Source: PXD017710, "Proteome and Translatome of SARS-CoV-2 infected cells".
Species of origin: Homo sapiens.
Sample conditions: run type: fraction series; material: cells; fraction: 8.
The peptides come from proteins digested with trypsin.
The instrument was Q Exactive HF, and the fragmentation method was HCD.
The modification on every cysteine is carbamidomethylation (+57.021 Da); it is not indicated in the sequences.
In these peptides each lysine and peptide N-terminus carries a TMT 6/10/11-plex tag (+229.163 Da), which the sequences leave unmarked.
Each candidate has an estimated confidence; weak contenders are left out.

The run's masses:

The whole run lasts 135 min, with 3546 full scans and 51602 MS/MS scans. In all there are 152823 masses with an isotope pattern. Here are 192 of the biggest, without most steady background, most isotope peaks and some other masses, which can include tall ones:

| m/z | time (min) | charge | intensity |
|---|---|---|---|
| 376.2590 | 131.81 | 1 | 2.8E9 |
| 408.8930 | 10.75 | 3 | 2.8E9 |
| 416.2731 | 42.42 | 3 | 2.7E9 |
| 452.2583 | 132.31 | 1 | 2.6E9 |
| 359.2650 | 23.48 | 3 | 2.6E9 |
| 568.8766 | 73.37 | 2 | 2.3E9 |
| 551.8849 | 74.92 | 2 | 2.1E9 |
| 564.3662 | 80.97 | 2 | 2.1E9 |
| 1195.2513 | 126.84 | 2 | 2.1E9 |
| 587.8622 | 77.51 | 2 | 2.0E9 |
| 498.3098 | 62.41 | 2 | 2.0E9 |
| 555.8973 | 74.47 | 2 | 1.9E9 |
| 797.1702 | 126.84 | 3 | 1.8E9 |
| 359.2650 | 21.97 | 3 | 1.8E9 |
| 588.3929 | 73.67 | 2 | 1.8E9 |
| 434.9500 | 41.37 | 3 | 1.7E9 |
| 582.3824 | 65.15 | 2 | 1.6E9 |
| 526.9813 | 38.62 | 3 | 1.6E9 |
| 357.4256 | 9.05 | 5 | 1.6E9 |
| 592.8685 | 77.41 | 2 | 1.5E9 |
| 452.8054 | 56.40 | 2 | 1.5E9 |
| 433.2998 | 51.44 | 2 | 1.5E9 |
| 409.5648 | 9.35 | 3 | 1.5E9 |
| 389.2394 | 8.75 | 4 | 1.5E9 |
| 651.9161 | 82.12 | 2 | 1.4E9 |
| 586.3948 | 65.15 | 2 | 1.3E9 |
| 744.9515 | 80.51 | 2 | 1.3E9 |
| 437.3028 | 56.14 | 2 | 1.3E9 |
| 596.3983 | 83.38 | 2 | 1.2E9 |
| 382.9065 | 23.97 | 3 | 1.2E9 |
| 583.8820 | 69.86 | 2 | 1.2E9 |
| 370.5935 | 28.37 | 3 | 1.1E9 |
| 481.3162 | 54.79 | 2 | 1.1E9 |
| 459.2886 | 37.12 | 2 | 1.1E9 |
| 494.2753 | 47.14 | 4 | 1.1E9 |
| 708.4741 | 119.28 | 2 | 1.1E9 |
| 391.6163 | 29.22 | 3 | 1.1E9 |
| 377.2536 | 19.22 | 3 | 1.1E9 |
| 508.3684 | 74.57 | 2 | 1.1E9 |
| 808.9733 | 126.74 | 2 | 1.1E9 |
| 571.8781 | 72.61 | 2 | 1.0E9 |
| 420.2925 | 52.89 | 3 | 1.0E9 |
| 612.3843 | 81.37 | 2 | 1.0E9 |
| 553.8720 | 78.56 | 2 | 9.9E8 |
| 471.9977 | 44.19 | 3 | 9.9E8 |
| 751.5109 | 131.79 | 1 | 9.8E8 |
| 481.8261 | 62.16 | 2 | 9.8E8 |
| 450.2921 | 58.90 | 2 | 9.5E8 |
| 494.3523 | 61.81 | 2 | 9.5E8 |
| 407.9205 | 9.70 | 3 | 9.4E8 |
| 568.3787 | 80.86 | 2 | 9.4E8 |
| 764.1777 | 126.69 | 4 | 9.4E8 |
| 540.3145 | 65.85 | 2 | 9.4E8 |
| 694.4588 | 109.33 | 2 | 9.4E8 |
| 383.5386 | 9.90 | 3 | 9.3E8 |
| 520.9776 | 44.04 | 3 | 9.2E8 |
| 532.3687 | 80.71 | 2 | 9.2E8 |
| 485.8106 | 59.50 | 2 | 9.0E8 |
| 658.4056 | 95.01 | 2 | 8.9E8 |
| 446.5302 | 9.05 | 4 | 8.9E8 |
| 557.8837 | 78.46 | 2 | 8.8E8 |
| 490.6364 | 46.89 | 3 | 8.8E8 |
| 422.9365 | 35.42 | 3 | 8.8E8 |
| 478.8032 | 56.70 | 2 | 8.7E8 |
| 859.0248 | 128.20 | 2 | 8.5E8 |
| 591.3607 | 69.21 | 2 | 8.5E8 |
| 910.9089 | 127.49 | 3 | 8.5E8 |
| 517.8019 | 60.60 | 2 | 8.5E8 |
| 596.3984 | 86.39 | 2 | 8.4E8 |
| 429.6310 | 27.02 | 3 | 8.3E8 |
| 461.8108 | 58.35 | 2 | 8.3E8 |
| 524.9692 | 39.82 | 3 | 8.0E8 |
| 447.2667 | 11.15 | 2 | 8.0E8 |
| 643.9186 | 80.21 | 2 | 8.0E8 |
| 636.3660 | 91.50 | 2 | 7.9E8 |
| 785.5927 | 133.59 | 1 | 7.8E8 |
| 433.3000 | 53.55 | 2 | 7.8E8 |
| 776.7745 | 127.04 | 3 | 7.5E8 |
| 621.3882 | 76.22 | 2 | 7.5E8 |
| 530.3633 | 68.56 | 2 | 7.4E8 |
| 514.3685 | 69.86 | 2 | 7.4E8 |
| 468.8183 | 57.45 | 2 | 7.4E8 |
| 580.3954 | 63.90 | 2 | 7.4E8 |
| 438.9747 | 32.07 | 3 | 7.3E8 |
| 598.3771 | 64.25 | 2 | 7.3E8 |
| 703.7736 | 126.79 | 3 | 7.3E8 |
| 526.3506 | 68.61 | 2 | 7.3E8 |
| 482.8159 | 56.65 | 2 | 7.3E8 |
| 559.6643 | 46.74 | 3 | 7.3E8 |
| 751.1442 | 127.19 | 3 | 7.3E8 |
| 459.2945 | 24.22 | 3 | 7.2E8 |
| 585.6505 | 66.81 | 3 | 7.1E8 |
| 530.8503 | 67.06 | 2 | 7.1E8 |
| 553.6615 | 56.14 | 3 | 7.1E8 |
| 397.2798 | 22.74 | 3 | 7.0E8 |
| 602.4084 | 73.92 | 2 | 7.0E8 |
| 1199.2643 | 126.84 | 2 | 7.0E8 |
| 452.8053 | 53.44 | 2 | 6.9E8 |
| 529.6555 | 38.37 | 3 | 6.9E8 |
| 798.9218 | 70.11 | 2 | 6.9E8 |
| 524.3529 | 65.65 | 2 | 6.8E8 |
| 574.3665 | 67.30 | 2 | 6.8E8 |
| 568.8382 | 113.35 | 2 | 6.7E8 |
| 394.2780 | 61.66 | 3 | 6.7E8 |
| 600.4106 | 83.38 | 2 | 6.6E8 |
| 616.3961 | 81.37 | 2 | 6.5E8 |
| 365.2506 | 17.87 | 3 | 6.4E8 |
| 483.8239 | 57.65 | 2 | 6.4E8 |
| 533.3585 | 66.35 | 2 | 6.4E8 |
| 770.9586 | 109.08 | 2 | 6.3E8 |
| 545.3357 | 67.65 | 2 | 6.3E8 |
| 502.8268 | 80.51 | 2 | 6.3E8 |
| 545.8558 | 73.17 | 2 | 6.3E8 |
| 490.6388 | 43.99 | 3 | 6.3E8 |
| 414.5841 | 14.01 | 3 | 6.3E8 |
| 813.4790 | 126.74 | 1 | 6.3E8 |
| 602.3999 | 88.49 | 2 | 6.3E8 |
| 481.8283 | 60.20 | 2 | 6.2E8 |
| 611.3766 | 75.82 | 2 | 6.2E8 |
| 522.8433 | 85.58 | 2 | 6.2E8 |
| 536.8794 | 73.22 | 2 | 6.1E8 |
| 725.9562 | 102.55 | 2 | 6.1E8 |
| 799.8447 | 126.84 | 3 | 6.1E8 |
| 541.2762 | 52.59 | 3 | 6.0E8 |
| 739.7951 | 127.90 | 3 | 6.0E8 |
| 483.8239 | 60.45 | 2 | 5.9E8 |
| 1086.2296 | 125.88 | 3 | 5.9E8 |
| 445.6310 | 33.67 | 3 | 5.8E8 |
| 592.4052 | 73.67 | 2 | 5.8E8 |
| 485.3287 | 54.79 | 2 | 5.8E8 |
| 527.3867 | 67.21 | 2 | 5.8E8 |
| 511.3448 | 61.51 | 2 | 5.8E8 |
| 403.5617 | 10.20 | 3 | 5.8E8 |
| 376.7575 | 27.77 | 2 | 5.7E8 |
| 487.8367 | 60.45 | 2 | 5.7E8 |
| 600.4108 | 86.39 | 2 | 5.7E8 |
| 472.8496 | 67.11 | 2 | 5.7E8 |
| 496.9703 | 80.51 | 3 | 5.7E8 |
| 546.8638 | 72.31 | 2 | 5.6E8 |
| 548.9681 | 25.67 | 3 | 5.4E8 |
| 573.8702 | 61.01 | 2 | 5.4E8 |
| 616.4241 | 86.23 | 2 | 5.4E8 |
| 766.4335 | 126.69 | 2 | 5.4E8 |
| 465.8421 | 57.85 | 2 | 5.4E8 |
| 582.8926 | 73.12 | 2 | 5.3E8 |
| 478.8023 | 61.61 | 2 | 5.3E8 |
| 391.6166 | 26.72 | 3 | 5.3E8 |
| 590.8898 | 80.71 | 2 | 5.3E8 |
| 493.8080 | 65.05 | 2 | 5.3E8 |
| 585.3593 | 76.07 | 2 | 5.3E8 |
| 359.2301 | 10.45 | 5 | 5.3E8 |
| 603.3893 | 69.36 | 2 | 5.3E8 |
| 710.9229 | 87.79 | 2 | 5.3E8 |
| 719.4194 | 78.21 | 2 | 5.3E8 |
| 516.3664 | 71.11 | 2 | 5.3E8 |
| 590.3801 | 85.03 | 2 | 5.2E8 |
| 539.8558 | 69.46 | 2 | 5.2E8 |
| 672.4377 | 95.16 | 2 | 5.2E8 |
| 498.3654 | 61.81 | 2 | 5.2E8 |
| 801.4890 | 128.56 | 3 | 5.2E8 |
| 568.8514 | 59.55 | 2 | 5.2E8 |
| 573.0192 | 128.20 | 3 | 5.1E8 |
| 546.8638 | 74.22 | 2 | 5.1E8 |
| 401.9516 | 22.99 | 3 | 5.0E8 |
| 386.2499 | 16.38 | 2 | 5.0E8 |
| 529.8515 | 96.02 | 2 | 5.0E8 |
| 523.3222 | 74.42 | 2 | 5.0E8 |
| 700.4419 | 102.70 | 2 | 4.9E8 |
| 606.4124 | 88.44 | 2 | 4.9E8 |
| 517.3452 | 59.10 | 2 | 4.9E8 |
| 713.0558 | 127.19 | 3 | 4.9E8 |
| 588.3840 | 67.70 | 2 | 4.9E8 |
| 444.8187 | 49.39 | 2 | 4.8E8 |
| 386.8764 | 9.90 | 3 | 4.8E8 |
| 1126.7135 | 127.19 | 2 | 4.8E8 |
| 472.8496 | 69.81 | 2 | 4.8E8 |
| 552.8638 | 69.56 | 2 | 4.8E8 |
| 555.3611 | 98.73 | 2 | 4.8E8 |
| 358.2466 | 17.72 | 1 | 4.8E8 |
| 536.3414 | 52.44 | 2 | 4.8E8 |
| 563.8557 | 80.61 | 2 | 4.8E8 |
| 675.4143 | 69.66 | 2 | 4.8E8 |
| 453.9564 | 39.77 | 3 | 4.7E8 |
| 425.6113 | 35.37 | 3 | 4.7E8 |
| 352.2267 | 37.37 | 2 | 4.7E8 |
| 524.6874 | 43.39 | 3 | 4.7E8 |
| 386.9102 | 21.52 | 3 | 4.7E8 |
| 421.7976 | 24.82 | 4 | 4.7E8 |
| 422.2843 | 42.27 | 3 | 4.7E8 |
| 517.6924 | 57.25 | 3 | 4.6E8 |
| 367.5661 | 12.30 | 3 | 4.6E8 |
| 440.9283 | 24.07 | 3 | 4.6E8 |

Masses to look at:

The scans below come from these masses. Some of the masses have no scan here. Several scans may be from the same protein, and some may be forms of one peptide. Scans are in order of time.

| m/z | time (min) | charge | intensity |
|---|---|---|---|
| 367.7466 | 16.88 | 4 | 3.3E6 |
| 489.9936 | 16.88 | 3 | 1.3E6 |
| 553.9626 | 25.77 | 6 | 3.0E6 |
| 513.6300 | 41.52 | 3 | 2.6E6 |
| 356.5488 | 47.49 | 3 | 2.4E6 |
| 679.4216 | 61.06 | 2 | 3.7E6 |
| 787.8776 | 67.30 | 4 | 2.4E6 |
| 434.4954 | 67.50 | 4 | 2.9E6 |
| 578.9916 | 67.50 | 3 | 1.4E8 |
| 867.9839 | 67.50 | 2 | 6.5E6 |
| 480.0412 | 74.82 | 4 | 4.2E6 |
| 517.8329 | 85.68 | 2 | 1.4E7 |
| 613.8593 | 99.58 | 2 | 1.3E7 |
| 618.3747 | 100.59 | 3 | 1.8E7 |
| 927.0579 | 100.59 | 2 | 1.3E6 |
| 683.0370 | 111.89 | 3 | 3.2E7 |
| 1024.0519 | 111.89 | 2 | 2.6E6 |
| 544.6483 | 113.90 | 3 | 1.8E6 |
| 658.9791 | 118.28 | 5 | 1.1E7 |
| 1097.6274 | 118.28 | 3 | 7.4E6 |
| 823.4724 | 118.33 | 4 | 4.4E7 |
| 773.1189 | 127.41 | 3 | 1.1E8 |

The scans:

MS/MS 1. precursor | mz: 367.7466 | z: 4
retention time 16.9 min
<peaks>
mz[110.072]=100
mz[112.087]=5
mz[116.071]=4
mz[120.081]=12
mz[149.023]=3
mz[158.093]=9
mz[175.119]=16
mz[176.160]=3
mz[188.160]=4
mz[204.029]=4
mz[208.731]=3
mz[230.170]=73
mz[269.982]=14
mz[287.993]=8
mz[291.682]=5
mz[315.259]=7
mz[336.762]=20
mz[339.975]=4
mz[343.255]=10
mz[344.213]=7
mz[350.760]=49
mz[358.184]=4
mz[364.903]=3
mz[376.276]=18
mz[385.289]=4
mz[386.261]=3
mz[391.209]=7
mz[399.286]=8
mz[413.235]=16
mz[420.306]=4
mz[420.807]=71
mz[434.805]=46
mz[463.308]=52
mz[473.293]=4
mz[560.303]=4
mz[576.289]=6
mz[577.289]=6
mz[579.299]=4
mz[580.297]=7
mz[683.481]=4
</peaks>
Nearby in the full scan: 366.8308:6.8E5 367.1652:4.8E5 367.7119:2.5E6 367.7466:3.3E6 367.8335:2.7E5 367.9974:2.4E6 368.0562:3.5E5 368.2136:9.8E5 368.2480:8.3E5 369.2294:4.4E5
Explained peaks: 110.072 is H immonium, 230.170 is whole tag, 463.308 is y2, 350.760 is b2^2, 434.805 is b4^2, 376.276 is y1, 343.255 is b1, 399.286 is b3^2, 315.259 is a1, 291.682 is y3-H2O^2, 683.481 is b2-NH3, 364.903 is b6^3
Match: LKPAHSK
Confidence: confident

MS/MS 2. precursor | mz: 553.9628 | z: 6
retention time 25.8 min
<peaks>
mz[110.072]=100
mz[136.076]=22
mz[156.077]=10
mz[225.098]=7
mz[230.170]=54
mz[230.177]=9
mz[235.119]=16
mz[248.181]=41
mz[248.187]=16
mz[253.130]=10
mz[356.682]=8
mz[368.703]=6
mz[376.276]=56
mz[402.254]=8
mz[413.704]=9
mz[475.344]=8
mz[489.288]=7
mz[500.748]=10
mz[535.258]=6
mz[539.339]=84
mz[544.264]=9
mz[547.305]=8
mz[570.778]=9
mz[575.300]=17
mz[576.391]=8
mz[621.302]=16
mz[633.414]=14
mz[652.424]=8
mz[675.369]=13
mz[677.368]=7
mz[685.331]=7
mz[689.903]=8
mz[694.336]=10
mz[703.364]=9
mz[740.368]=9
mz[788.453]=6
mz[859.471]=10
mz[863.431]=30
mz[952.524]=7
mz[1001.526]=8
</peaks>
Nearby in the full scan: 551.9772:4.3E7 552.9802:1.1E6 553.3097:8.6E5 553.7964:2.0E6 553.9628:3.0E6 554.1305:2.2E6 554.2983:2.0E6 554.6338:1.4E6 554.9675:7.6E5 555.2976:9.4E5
Explained peaks: 110.072 is H immonium, 539.339 is y2, 376.276 is y1, 230.170 is whole tag, 863.431 is b7, 136.076 is Y immonium, 235.119 is int HP, 621.302 is b11-H2O^2, 694.336 is b12^2, 500.748 is b8^2, 703.364 is int PHRPSQ, 570.778 is b10-H2O^2, 544.264 is b9^2, 402.254 is b2, 652.424 is y3, 489.288 is b3, 677.368 is b5, 685.331 is b12-H2O^2, 225.098 is int HS, 535.258 is b9-H2O^2
Match: TASSTADHSATQHPTQPHRPSQLIYK as its M+1 isotope
Confidence: fairly confident

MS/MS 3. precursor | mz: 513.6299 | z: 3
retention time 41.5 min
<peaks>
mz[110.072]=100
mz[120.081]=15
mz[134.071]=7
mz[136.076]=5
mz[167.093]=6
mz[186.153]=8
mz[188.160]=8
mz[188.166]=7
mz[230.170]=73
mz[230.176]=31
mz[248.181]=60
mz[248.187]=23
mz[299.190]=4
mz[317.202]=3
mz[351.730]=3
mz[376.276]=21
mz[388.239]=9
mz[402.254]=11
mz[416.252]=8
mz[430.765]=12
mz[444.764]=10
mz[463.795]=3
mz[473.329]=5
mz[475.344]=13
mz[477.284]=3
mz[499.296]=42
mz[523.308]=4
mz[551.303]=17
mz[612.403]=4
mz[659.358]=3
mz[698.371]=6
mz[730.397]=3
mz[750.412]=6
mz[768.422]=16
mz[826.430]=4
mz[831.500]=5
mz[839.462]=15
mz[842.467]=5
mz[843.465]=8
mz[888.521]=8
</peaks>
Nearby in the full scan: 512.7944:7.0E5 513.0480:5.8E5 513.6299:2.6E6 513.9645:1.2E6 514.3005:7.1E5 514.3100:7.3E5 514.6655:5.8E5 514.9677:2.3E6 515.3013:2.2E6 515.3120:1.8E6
Explained peaks: 110.072 is H immonium, 230.170 is whole tag, 376.276 is y1, 551.303 is b3, 120.081 is F immonium, 475.344 is y2, 388.239 is b2, 698.371 is b4, 136.076 is Y immonium, 523.308 is a3, 826.430 is b5, 612.403 is y3, 317.202 is b1
Match: SAYFQTHVK
Confidence: confident

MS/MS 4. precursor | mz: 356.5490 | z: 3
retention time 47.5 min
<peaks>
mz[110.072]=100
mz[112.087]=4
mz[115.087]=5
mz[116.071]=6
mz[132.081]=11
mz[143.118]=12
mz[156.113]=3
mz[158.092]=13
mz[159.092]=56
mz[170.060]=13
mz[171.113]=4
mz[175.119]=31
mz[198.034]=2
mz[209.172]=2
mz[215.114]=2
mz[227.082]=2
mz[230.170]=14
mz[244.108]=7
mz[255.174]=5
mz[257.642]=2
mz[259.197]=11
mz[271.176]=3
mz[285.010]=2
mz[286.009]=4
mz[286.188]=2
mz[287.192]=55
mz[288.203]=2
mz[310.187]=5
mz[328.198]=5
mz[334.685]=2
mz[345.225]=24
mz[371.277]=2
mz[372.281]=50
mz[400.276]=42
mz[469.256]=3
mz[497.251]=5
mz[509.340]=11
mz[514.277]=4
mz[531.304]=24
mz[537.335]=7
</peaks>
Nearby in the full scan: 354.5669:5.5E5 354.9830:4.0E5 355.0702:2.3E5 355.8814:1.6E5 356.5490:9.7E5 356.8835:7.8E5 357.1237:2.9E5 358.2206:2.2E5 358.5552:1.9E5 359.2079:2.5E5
Explained peaks: 110.072 is H immonium, 159.092 is W immonium, 287.192 is b1, 372.281 is a2, 400.276 is b2, 175.119 is y1, 531.304 is y4, 345.225 is y3, 230.170 is whole tag, 158.092 is y1-NH3, 143.118 is int GL-CO, 509.340 is a3, 259.197 is a1, 537.335 is b3, 244.108 is int WG, 328.198 is y3-NH3, 514.277 is y4-NH3, 112.087 is R-NH3 immonium, 171.113 is int GL, 271.176 is y2-NH3, 257.642 is y4-NH3^2, 288.203 is y2, 334.685 is y5^2
Match: GLHWGLR
Confidence: confident

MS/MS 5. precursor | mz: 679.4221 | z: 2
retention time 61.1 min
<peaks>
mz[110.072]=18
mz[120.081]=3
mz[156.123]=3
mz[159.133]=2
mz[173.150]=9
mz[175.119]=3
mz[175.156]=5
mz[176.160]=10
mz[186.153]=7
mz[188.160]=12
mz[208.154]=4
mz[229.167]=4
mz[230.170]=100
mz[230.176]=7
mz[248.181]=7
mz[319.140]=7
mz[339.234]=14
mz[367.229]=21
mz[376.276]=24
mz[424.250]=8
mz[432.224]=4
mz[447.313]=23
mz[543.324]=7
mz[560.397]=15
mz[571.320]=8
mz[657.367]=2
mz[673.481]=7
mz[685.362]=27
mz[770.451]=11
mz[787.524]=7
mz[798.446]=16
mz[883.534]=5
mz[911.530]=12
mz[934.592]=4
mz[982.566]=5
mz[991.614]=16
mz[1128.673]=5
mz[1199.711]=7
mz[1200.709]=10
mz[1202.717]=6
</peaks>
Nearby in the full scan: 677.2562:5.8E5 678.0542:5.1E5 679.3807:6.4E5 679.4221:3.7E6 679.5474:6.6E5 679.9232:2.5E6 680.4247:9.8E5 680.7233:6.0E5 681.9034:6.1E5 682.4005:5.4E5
Explained peaks: 230.170 is whole tag, 685.362 is b4, 376.276 is y1, 447.313 is y2, 367.229 is b1, 110.072 is H immonium, 798.446 is b5, 991.614 is y7, 560.397 is y3, 339.234 is a1, 911.530 is b6, 770.451 is a5, 424.250 is b2, 571.320 is b3, 787.524 is y5, 543.324 is a3, 673.481 is y4, 319.140 is int GFN, 982.566 is b7, 883.534 is a6, 934.592 is y6, 432.224 is int GFNL, 120.081 is F immonium, 657.367 is a4
Match: HGFNLLAK
Confidence: confident

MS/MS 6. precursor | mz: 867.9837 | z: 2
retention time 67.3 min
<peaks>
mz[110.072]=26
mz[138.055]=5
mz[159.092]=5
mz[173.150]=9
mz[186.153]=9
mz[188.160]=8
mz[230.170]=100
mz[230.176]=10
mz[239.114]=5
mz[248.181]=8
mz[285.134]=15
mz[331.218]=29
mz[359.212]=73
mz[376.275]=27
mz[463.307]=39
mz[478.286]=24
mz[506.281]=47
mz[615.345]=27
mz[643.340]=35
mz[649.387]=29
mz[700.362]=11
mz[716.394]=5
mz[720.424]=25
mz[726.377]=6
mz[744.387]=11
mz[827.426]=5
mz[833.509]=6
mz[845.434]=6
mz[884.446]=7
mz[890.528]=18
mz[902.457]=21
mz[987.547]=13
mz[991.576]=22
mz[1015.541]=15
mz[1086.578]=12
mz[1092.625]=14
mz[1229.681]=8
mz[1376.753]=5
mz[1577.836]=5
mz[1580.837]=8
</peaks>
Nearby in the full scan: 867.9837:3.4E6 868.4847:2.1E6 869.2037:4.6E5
Explained peaks: 230.170 is whole tag, 359.212 is b1, 506.281 is b2, 463.307 is y2, 643.340 is b3, 331.218 is a1, 649.387 is y3, 615.345 is y9^2, 376.275 is y1, 110.072 is H immonium, 720.424 is y4, 478.286 is a2, 991.576 is y7, 902.457 is b6, 890.528 is y6, 285.134 is int FH, 1015.541 is b7, 1092.625 is y8, 987.547 is a7, 1086.578 is b8, 744.387 is b4, 1229.681 is y9, 884.446 is b6-H2O, 845.434 is b5, 726.377 is b4-H2O, 833.509 is y5, 159.092 is W immonium, 239.114 is int HT, 827.426 is b5-H2O, 716.394 is a4, 1376.753 is y10
Match: EFHTTGLAWSK
Confidence: confident

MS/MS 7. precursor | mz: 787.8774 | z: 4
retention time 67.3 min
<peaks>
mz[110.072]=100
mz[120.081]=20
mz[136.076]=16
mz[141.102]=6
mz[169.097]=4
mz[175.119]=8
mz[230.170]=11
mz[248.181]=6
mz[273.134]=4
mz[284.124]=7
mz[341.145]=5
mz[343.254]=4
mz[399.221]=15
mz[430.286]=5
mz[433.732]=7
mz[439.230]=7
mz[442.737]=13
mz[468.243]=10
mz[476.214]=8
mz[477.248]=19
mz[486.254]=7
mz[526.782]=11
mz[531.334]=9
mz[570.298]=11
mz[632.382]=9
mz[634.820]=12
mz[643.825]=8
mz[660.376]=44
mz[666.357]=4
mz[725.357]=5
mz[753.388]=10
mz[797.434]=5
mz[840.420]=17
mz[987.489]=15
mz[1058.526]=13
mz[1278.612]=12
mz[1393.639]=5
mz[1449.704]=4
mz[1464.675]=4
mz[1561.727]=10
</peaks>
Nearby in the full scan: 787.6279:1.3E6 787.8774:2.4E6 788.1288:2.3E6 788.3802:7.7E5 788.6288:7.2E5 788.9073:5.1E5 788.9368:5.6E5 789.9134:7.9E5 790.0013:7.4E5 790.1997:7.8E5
Explained peaks: 110.072 is H immonium, 660.376 is b4, 120.081 is F immonium, 477.248 is b7-H2O^2, 840.420 is y7, 136.076 is Y immonium, 987.489 is y8, 399.221 is b5^2, 1058.526 is y9, 442.737 is b6^2, 1278.612 is y11, 634.820 is b10-H2O^2, 230.170 is whole tag, 570.298 is b9-H2O^2, 526.782 is b8-H2O^2, 1561.727 is y14, 753.388 is y6, 632.382 is a4, 531.334 is b3, 175.119 is y1, 643.825 is b10^2, 284.124 is int PAD, 486.254 is b7^2, 439.230 is y3, 433.732 is b6-H2O^2, 141.102 is int PA-CO, 341.145 is int PADG, 1393.639 is y12, 430.286 is b2, 797.434 is b5, 725.357 is b11^2, 666.357 is y5, 169.097 is int PA, 343.254 is b1, 1449.704 is b11, 1464.675 is y13
Match: LSTEHSSVSEYHPADGYAFSSNIYTR as its M+1 isotope
Confidence: confident

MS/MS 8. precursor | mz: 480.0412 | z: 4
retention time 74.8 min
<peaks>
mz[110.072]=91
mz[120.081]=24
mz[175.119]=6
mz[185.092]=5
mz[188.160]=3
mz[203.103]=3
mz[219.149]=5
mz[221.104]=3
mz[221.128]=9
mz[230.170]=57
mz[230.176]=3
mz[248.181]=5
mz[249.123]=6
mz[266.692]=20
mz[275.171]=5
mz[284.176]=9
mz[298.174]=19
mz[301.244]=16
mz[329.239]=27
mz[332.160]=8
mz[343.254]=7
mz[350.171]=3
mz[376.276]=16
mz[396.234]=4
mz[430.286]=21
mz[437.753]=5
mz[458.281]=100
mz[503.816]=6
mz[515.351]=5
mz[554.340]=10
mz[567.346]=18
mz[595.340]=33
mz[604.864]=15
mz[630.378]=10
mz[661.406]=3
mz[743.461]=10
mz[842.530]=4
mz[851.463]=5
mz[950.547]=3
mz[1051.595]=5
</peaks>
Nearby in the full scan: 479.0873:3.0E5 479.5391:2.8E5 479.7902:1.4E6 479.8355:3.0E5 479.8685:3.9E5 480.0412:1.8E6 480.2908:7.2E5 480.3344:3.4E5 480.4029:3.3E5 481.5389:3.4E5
Explained peaks: 458.281 is b2, 110.072 is H immonium, 230.170 is whole tag, 595.340 is b3, 329.239 is b1, 120.081 is F immonium, 430.286 is y5^2, 266.692 is y2^2, 298.174 is b3^2, 567.346 is a3, 376.276 is y1, 301.244 is a1, 604.864 is y8^2, 554.340 is y7^2, 743.461 is y4-NH3, 630.378 is y3-NH3, 221.128 is int TF-CO, 332.160 is int TTF-H2O, 503.816 is y6^2, 249.123 is int TF, 515.351 is y2-NH3, 185.092 is int TT-H2O, 842.530 is y5-NH3, 396.234 is b5-H2O^2, 661.406 is y9^2, 203.103 is int TT, 350.171 is int TTF
Match: VEHLTTFVLDRK as its M+1 isotope
Confidence: confident

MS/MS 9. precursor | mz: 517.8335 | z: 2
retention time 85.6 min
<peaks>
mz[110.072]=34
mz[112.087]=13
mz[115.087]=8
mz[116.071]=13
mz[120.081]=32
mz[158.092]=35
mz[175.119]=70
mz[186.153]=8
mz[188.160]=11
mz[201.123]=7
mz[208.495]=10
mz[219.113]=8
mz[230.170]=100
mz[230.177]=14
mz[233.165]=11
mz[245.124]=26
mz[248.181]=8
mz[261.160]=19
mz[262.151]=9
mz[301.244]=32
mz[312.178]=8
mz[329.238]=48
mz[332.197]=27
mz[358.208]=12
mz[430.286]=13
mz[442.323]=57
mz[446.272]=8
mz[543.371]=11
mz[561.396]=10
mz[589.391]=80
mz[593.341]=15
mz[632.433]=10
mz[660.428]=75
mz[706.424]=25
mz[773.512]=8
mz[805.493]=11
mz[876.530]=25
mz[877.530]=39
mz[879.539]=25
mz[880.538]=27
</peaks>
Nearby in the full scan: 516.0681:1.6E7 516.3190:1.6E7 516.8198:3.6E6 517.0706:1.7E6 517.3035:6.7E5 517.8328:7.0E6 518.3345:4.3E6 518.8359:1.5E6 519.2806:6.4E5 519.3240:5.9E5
Explained peaks: 230.170 is whole tag, 589.391 is b3, 660.428 is b4, 175.119 is y1, 442.323 is b2, 329.238 is b1, 158.092 is y1-NH3, 120.081 is F immonium, 301.244 is a1, 332.197 is int LFA, 245.124 is y2-NH3, 706.424 is y6, 261.160 is int LF, 593.341 is y5, 112.087 is R-NH3 immonium, 358.208 is y3-NH3, 233.165 is int LF-CO, 561.396 is a3, 632.433 is a4, 262.151 is y2, 773.512 is b5, 446.272 is y4, 219.113 is int FA, 201.123 is int LS
Match: VLFALSR
Confidence: confident

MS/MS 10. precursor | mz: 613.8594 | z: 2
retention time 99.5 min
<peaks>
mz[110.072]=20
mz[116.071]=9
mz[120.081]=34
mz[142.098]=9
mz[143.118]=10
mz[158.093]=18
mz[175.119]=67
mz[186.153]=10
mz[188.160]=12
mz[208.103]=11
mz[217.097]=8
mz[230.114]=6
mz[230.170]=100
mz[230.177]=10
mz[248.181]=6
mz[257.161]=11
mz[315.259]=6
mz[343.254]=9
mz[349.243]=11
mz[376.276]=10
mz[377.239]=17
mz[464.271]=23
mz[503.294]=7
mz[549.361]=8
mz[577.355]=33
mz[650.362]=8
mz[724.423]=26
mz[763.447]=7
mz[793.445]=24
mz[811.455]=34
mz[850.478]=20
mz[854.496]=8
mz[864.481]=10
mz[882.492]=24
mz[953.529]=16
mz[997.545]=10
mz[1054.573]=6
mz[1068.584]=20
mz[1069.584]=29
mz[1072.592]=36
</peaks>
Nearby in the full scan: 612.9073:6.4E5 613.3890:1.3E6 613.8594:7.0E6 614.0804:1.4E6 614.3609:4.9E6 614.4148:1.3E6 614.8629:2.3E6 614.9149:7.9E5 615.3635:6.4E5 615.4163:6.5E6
Explained peaks: 230.170 is whole tag, 175.119 is y1, 811.455 is b5, 120.081 is F immonium, 577.355 is b3, 724.423 is b4, 793.445 is b5-H2O, 882.492 is b6, 464.271 is b2, 850.478 is y8, 158.093 is y1-NH3, 377.239 is b1, 953.529 is b7, 349.243 is a1, 257.161 is y2-NH3, 864.481 is b6-H2O, 650.362 is y6, 549.361 is a3, 854.496 is a6, 763.447 is y7, 503.294 is y5, 230.114 is int SAA
Match: FSLFSAAVR
Confidence: confident

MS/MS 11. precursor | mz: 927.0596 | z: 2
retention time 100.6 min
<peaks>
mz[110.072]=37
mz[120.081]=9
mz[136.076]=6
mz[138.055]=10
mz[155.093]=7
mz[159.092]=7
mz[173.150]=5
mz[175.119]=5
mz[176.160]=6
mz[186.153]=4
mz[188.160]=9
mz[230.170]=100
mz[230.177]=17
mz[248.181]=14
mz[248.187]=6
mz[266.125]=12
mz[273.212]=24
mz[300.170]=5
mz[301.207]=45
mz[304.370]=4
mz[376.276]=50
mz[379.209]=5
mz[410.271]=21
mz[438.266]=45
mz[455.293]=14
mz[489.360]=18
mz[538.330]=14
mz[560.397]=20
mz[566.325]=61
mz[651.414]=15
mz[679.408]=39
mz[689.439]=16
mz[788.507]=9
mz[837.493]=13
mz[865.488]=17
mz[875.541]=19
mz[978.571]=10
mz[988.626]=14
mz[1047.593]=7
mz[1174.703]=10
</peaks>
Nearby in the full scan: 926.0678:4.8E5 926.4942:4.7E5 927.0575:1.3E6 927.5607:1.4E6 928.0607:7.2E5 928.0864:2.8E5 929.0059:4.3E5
Explained peaks: 230.170 is whole tag, 566.325 is b3, 376.276 is y1, 438.266 is b2, 301.207 is b1, 679.408 is b4, 110.072 is H immonium, 273.212 is a1, 410.271 is a2, 560.397 is y3, 875.541 is y6, 489.360 is y2, 865.488 is b5, 689.439 is y4, 651.414 is a4, 538.330 is a3, 988.626 is y7, 837.493 is a5, 266.125 is int HQ, 1174.703 is y8, 978.571 is b6, 788.507 is y5, 1047.593 is b7-H2O, 159.092 is W immonium, 379.209 is int HQL, 300.170 is int LW
Match: AHQLWLSVEALK
Confidence: confident

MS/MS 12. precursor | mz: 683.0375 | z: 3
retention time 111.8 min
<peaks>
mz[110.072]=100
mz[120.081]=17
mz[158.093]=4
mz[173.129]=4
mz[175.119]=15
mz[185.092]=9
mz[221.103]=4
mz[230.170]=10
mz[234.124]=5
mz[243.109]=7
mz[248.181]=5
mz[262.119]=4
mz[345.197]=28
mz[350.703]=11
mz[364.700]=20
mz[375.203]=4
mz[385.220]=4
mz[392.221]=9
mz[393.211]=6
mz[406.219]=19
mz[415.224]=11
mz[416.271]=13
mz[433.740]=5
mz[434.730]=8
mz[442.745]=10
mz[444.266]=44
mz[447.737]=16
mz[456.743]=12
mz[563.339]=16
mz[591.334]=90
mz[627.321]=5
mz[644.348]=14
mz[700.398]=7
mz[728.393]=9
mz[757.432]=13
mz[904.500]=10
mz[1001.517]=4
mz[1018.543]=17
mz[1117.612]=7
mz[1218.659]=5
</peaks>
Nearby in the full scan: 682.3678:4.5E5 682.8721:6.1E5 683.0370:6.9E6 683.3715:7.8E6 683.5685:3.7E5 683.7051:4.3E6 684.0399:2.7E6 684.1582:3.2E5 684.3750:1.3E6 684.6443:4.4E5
Explained peaks: 110.072 is H immonium, 591.334 is b3, 444.266 is b2, 345.197 is b1, 364.700 is b4^2, 406.219 is b5-H2O^2, 120.081 is F immonium, 1018.543 is y8, 563.339 is a3, 175.119 is y1, 644.348 is y5, 416.271 is a2, 757.432 is y6, 456.743 is b6-H2O^2, 415.224 is b5^2, 904.500 is y7, 230.170 is whole tag, 728.393 is b4, 700.398 is a4, 1117.612 is y9, 243.109 is int NQ, 627.321 is y5-NH3, 234.124 is int NF-CO, 1218.659 is y10, 158.093 is y1-NH3, 1001.517 is y8-NH3, 262.119 is int NF, 385.220 is y3-NH3, 375.203 is int NFI
Match: DVFHTTVNFINQNLR
Confidence: confident

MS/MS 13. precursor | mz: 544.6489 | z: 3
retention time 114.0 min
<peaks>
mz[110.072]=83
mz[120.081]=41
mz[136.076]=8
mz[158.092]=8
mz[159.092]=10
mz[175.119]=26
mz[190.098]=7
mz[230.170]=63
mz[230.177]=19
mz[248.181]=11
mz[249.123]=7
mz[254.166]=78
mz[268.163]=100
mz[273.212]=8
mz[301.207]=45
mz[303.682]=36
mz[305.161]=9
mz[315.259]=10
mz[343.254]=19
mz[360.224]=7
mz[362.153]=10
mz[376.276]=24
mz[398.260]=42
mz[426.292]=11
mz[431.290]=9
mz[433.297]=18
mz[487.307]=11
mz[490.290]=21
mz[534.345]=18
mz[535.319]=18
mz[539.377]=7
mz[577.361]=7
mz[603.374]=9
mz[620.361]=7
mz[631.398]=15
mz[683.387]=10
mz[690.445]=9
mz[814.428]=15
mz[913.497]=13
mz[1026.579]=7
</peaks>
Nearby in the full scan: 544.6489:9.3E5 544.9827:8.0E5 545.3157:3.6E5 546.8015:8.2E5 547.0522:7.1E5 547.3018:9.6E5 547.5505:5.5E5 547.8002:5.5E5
Explained peaks: 268.163 is b3^2, 110.072 is H immonium, 230.170 is whole tag, 301.207 is b1, 398.260 is b2, 120.081 is F immonium, 303.682 is b4^2, 175.119 is y1, 535.319 is b3, 814.428 is y6, 913.497 is y7, 683.387 is y5, 305.161 is y2-NH3, 273.212 is a1, 158.092 is y1-NH3, 249.123 is int TF, 360.224 is b5^2, 1026.579 is y8
Match: APHALVMTFLFR
Confidence: confident

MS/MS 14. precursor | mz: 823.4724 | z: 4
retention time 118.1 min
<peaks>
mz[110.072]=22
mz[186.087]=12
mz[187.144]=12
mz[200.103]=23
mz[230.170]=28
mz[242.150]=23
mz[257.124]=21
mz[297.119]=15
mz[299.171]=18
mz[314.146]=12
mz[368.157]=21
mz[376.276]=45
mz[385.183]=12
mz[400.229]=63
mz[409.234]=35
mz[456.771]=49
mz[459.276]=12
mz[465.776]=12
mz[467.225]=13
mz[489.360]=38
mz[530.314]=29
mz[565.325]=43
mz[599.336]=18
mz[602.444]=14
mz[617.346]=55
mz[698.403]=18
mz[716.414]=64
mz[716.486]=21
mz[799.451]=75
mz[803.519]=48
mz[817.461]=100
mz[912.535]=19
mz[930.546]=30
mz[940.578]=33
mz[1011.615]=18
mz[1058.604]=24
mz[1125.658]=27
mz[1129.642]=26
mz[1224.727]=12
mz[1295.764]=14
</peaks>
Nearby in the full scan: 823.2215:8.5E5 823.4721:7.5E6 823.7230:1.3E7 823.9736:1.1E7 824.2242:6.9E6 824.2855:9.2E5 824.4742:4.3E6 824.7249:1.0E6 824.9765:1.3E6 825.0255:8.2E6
Explained peaks: 817.461 is b6, 799.451 is b6-H2O, 716.414 is b5, 617.346 is b4, 803.519 is y5, 376.276 is y1, 489.360 is y2, 940.578 is y6, 930.546 is b7, 530.314 is b3, 230.170 is whole tag, 1125.658 is y8, 1129.642 is b9, 1058.604 is b8, 242.150 is int LQ, 200.103 is int QA, 110.072 is H immonium, 716.486 is y4, 257.124 is int NAA, 912.535 is b7-H2O, 1011.615 is y7, 299.171 is int AVQ, 698.403 is b5-H2O, 599.336 is b4-H2O, 1295.764 is y10, 602.444 is y3, 1224.727 is y9, 385.183 is int AAQN, 186.087 is int NA, 459.276 is b2, 314.146 is int AQN
Match: QTASVTLQAIAAQNAAVQAVNAHSNILK
Confidence: confident

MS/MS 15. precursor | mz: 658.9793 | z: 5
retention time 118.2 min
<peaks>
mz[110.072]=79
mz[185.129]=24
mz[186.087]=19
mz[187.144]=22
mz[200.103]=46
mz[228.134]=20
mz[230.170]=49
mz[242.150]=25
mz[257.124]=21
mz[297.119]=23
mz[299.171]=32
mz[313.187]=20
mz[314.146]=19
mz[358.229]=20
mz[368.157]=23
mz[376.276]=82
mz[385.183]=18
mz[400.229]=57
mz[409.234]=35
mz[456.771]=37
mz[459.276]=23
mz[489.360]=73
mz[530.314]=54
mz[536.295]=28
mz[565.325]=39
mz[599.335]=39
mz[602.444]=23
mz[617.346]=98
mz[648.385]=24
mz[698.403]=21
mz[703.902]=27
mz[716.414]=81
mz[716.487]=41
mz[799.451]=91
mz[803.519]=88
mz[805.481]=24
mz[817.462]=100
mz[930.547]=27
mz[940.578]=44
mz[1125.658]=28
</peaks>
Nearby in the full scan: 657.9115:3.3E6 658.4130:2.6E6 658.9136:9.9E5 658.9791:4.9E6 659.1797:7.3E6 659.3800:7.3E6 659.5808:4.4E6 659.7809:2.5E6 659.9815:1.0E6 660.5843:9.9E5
The same neutral mass as scan 14, in a different charge state and at about the same time. Shared peaks include scan 14's b7, y1, y2, y3, y4, y5, y6 and y8.
Explained peaks: 817.462 is b6, 617.346 is b4, 799.451 is b6-H2O, 803.519 is y5, 376.276 is y1, 716.414 is b5, 110.072 is H immonium, 489.360 is y2, 530.314 is b3, 230.170 is whole tag, 200.103 is int QA, 940.578 is y6, 716.487 is y4, 599.335 is b4-H2O, 299.171 is int AVQ, 1125.658 is y8, 930.547 is b7, 703.902 is y11-NH3^2, 242.150 is int LQ, 648.385 is y10^2, 185.129 is int AI, 459.276 is b2, 602.444 is y3, 257.124 is int NAA, 698.403 is b5-H2O, 228.134 is int VQ, 358.229 is b1, 313.187 is int LQA, 186.087 is int NA, 314.146 is int AQN, 385.183 is int AAQN
Match: QTASVTLQAIAAQNAAVQAVNAHSNILK
Confidence: confident

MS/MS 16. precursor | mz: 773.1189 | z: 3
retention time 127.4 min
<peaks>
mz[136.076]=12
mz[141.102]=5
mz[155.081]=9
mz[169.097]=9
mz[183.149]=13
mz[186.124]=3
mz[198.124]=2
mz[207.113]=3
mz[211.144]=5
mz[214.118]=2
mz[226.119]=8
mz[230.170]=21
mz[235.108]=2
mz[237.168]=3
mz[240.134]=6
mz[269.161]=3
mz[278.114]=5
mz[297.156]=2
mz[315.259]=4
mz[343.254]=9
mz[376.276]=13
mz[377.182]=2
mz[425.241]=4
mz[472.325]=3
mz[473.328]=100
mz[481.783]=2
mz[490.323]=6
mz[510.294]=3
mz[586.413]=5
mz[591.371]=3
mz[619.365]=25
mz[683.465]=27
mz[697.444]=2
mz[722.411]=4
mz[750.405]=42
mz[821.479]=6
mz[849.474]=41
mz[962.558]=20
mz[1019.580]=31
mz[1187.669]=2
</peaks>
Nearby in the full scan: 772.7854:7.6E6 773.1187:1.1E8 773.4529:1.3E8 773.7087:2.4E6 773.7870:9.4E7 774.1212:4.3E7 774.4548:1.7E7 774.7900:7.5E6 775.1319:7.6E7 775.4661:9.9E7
Explained peaks: 473.328 is y2, 750.405 is b4, 849.474 is b5, 1019.580 is b7, 683.465 is y4, 619.365 is b3, 230.170 is whole tag, 962.558 is b6, 183.149 is int PL-CO, 376.276 is y1, 136.076 is Y immonium, 169.097 is int PA, 343.254 is b1, 155.081 is int GP, 226.119 is int GPA, 821.479 is a5, 240.134 is int PAA, 490.323 is b2, 141.102 is int PA-CO, 278.114 is int YN, 211.144 is int PL, 586.413 is y3, 722.411 is a4, 315.259 is a1, 207.113 is int AY-CO, 591.371 is a3, 237.168 is y2^2, 186.124 is int NV-CO, 297.156 is int GPAA, 214.118 is int NV, 235.108 is int AY, 1187.669 is b9, 377.182 is int YNV
Match: LFEMVLGPAAYNVPLPK
Confidence: confident

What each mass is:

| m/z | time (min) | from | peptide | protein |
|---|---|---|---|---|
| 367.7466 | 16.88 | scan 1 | LKPAHSK | ZNF592 |
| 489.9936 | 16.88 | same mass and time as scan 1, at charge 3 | LKPAHSK | ZNF592 |
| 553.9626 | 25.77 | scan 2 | TASSTADHSATQHPTQPHRPSQLIYK as its M+1 isotope | ZNF592 |
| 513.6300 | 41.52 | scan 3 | SAYFQTHVK | ZNF592 |
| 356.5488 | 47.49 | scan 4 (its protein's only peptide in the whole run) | GLHWGLR | TLCD2 (rests on one peptide) |
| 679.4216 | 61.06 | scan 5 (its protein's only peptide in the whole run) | HGFNLLAK | EPS8 (rests on one peptide) |
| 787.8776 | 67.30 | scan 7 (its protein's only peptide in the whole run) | LSTEHSSVSEYHPADGYAFSSNIYTR as its M+1 isotope | EPS8 (rests on one peptide) |
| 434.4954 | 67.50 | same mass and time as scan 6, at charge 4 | EFHTTGLAWSK | CAP1 |
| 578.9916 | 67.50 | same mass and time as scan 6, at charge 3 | EFHTTGLAWSK | CAP1 |
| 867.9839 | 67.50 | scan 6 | EFHTTGLAWSK | CAP1 |
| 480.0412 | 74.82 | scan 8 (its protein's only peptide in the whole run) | VEHLTTFVLDRK as its M+1 isotope | EPS8 (rests on one peptide) |
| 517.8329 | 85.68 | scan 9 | VLFALSR | PXMP4 (or a close relative) |
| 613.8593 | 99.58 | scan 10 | FSLFSAAVR | CCDC51 (or a close relative) |
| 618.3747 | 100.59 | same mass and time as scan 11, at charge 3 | AHQLWLSVEALK | IMMT |
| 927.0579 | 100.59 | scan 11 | AHQLWLSVEALK | IMMT |
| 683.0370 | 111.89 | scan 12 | DVFHTTVNFINQNLR | BID |
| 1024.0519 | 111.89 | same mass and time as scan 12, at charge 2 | DVFHTTVNFINQNLR | BID |
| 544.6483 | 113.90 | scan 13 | APHALVMTFLFR | PXMP4 |
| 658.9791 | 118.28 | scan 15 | QTASVTLQAIAAQNAAVQAVNAHSNILK | IMMT |
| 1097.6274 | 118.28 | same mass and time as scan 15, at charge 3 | QTASVTLQAIAAQNAAVQAVNAHSNILK | IMMT |
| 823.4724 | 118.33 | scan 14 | QTASVTLQAIAAQNAAVQAVNAHSNILK | IMMT |
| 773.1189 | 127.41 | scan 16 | LFEMVLGPAAYNVPLPK | IMMT |

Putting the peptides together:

- Scans 1, 2 and 3: 3 peptides of Zinc finger protein 592 (ZNF592, Q92610). These scans cover residues 274-280, 779-787 and 838-863 of its 1267 residues.
- Scans 5, 7 and 8: 3 peptides of Epidermal growth factor receptor kinase substrate 8 (EPS8, Q12929). These scans cover residues 67-78, 337-344 and 475-500 of its 822 residues.
- Scans 9 and 13: 2 peptides of Peroxisomal membrane protein 4 (PXMP4, Q9Y6I8). These scans cover residues 45-56 and 134-140 of its 212 residues. 1 of the peptides could also come from a close relative.
- Scans 11, 14, 15 and 16: 3 peptides of MICOS complex subunit MIC60 (IMMT, Q16891). These scans cover residues 85-101, 230-257 and 566-577 of its 758 residues.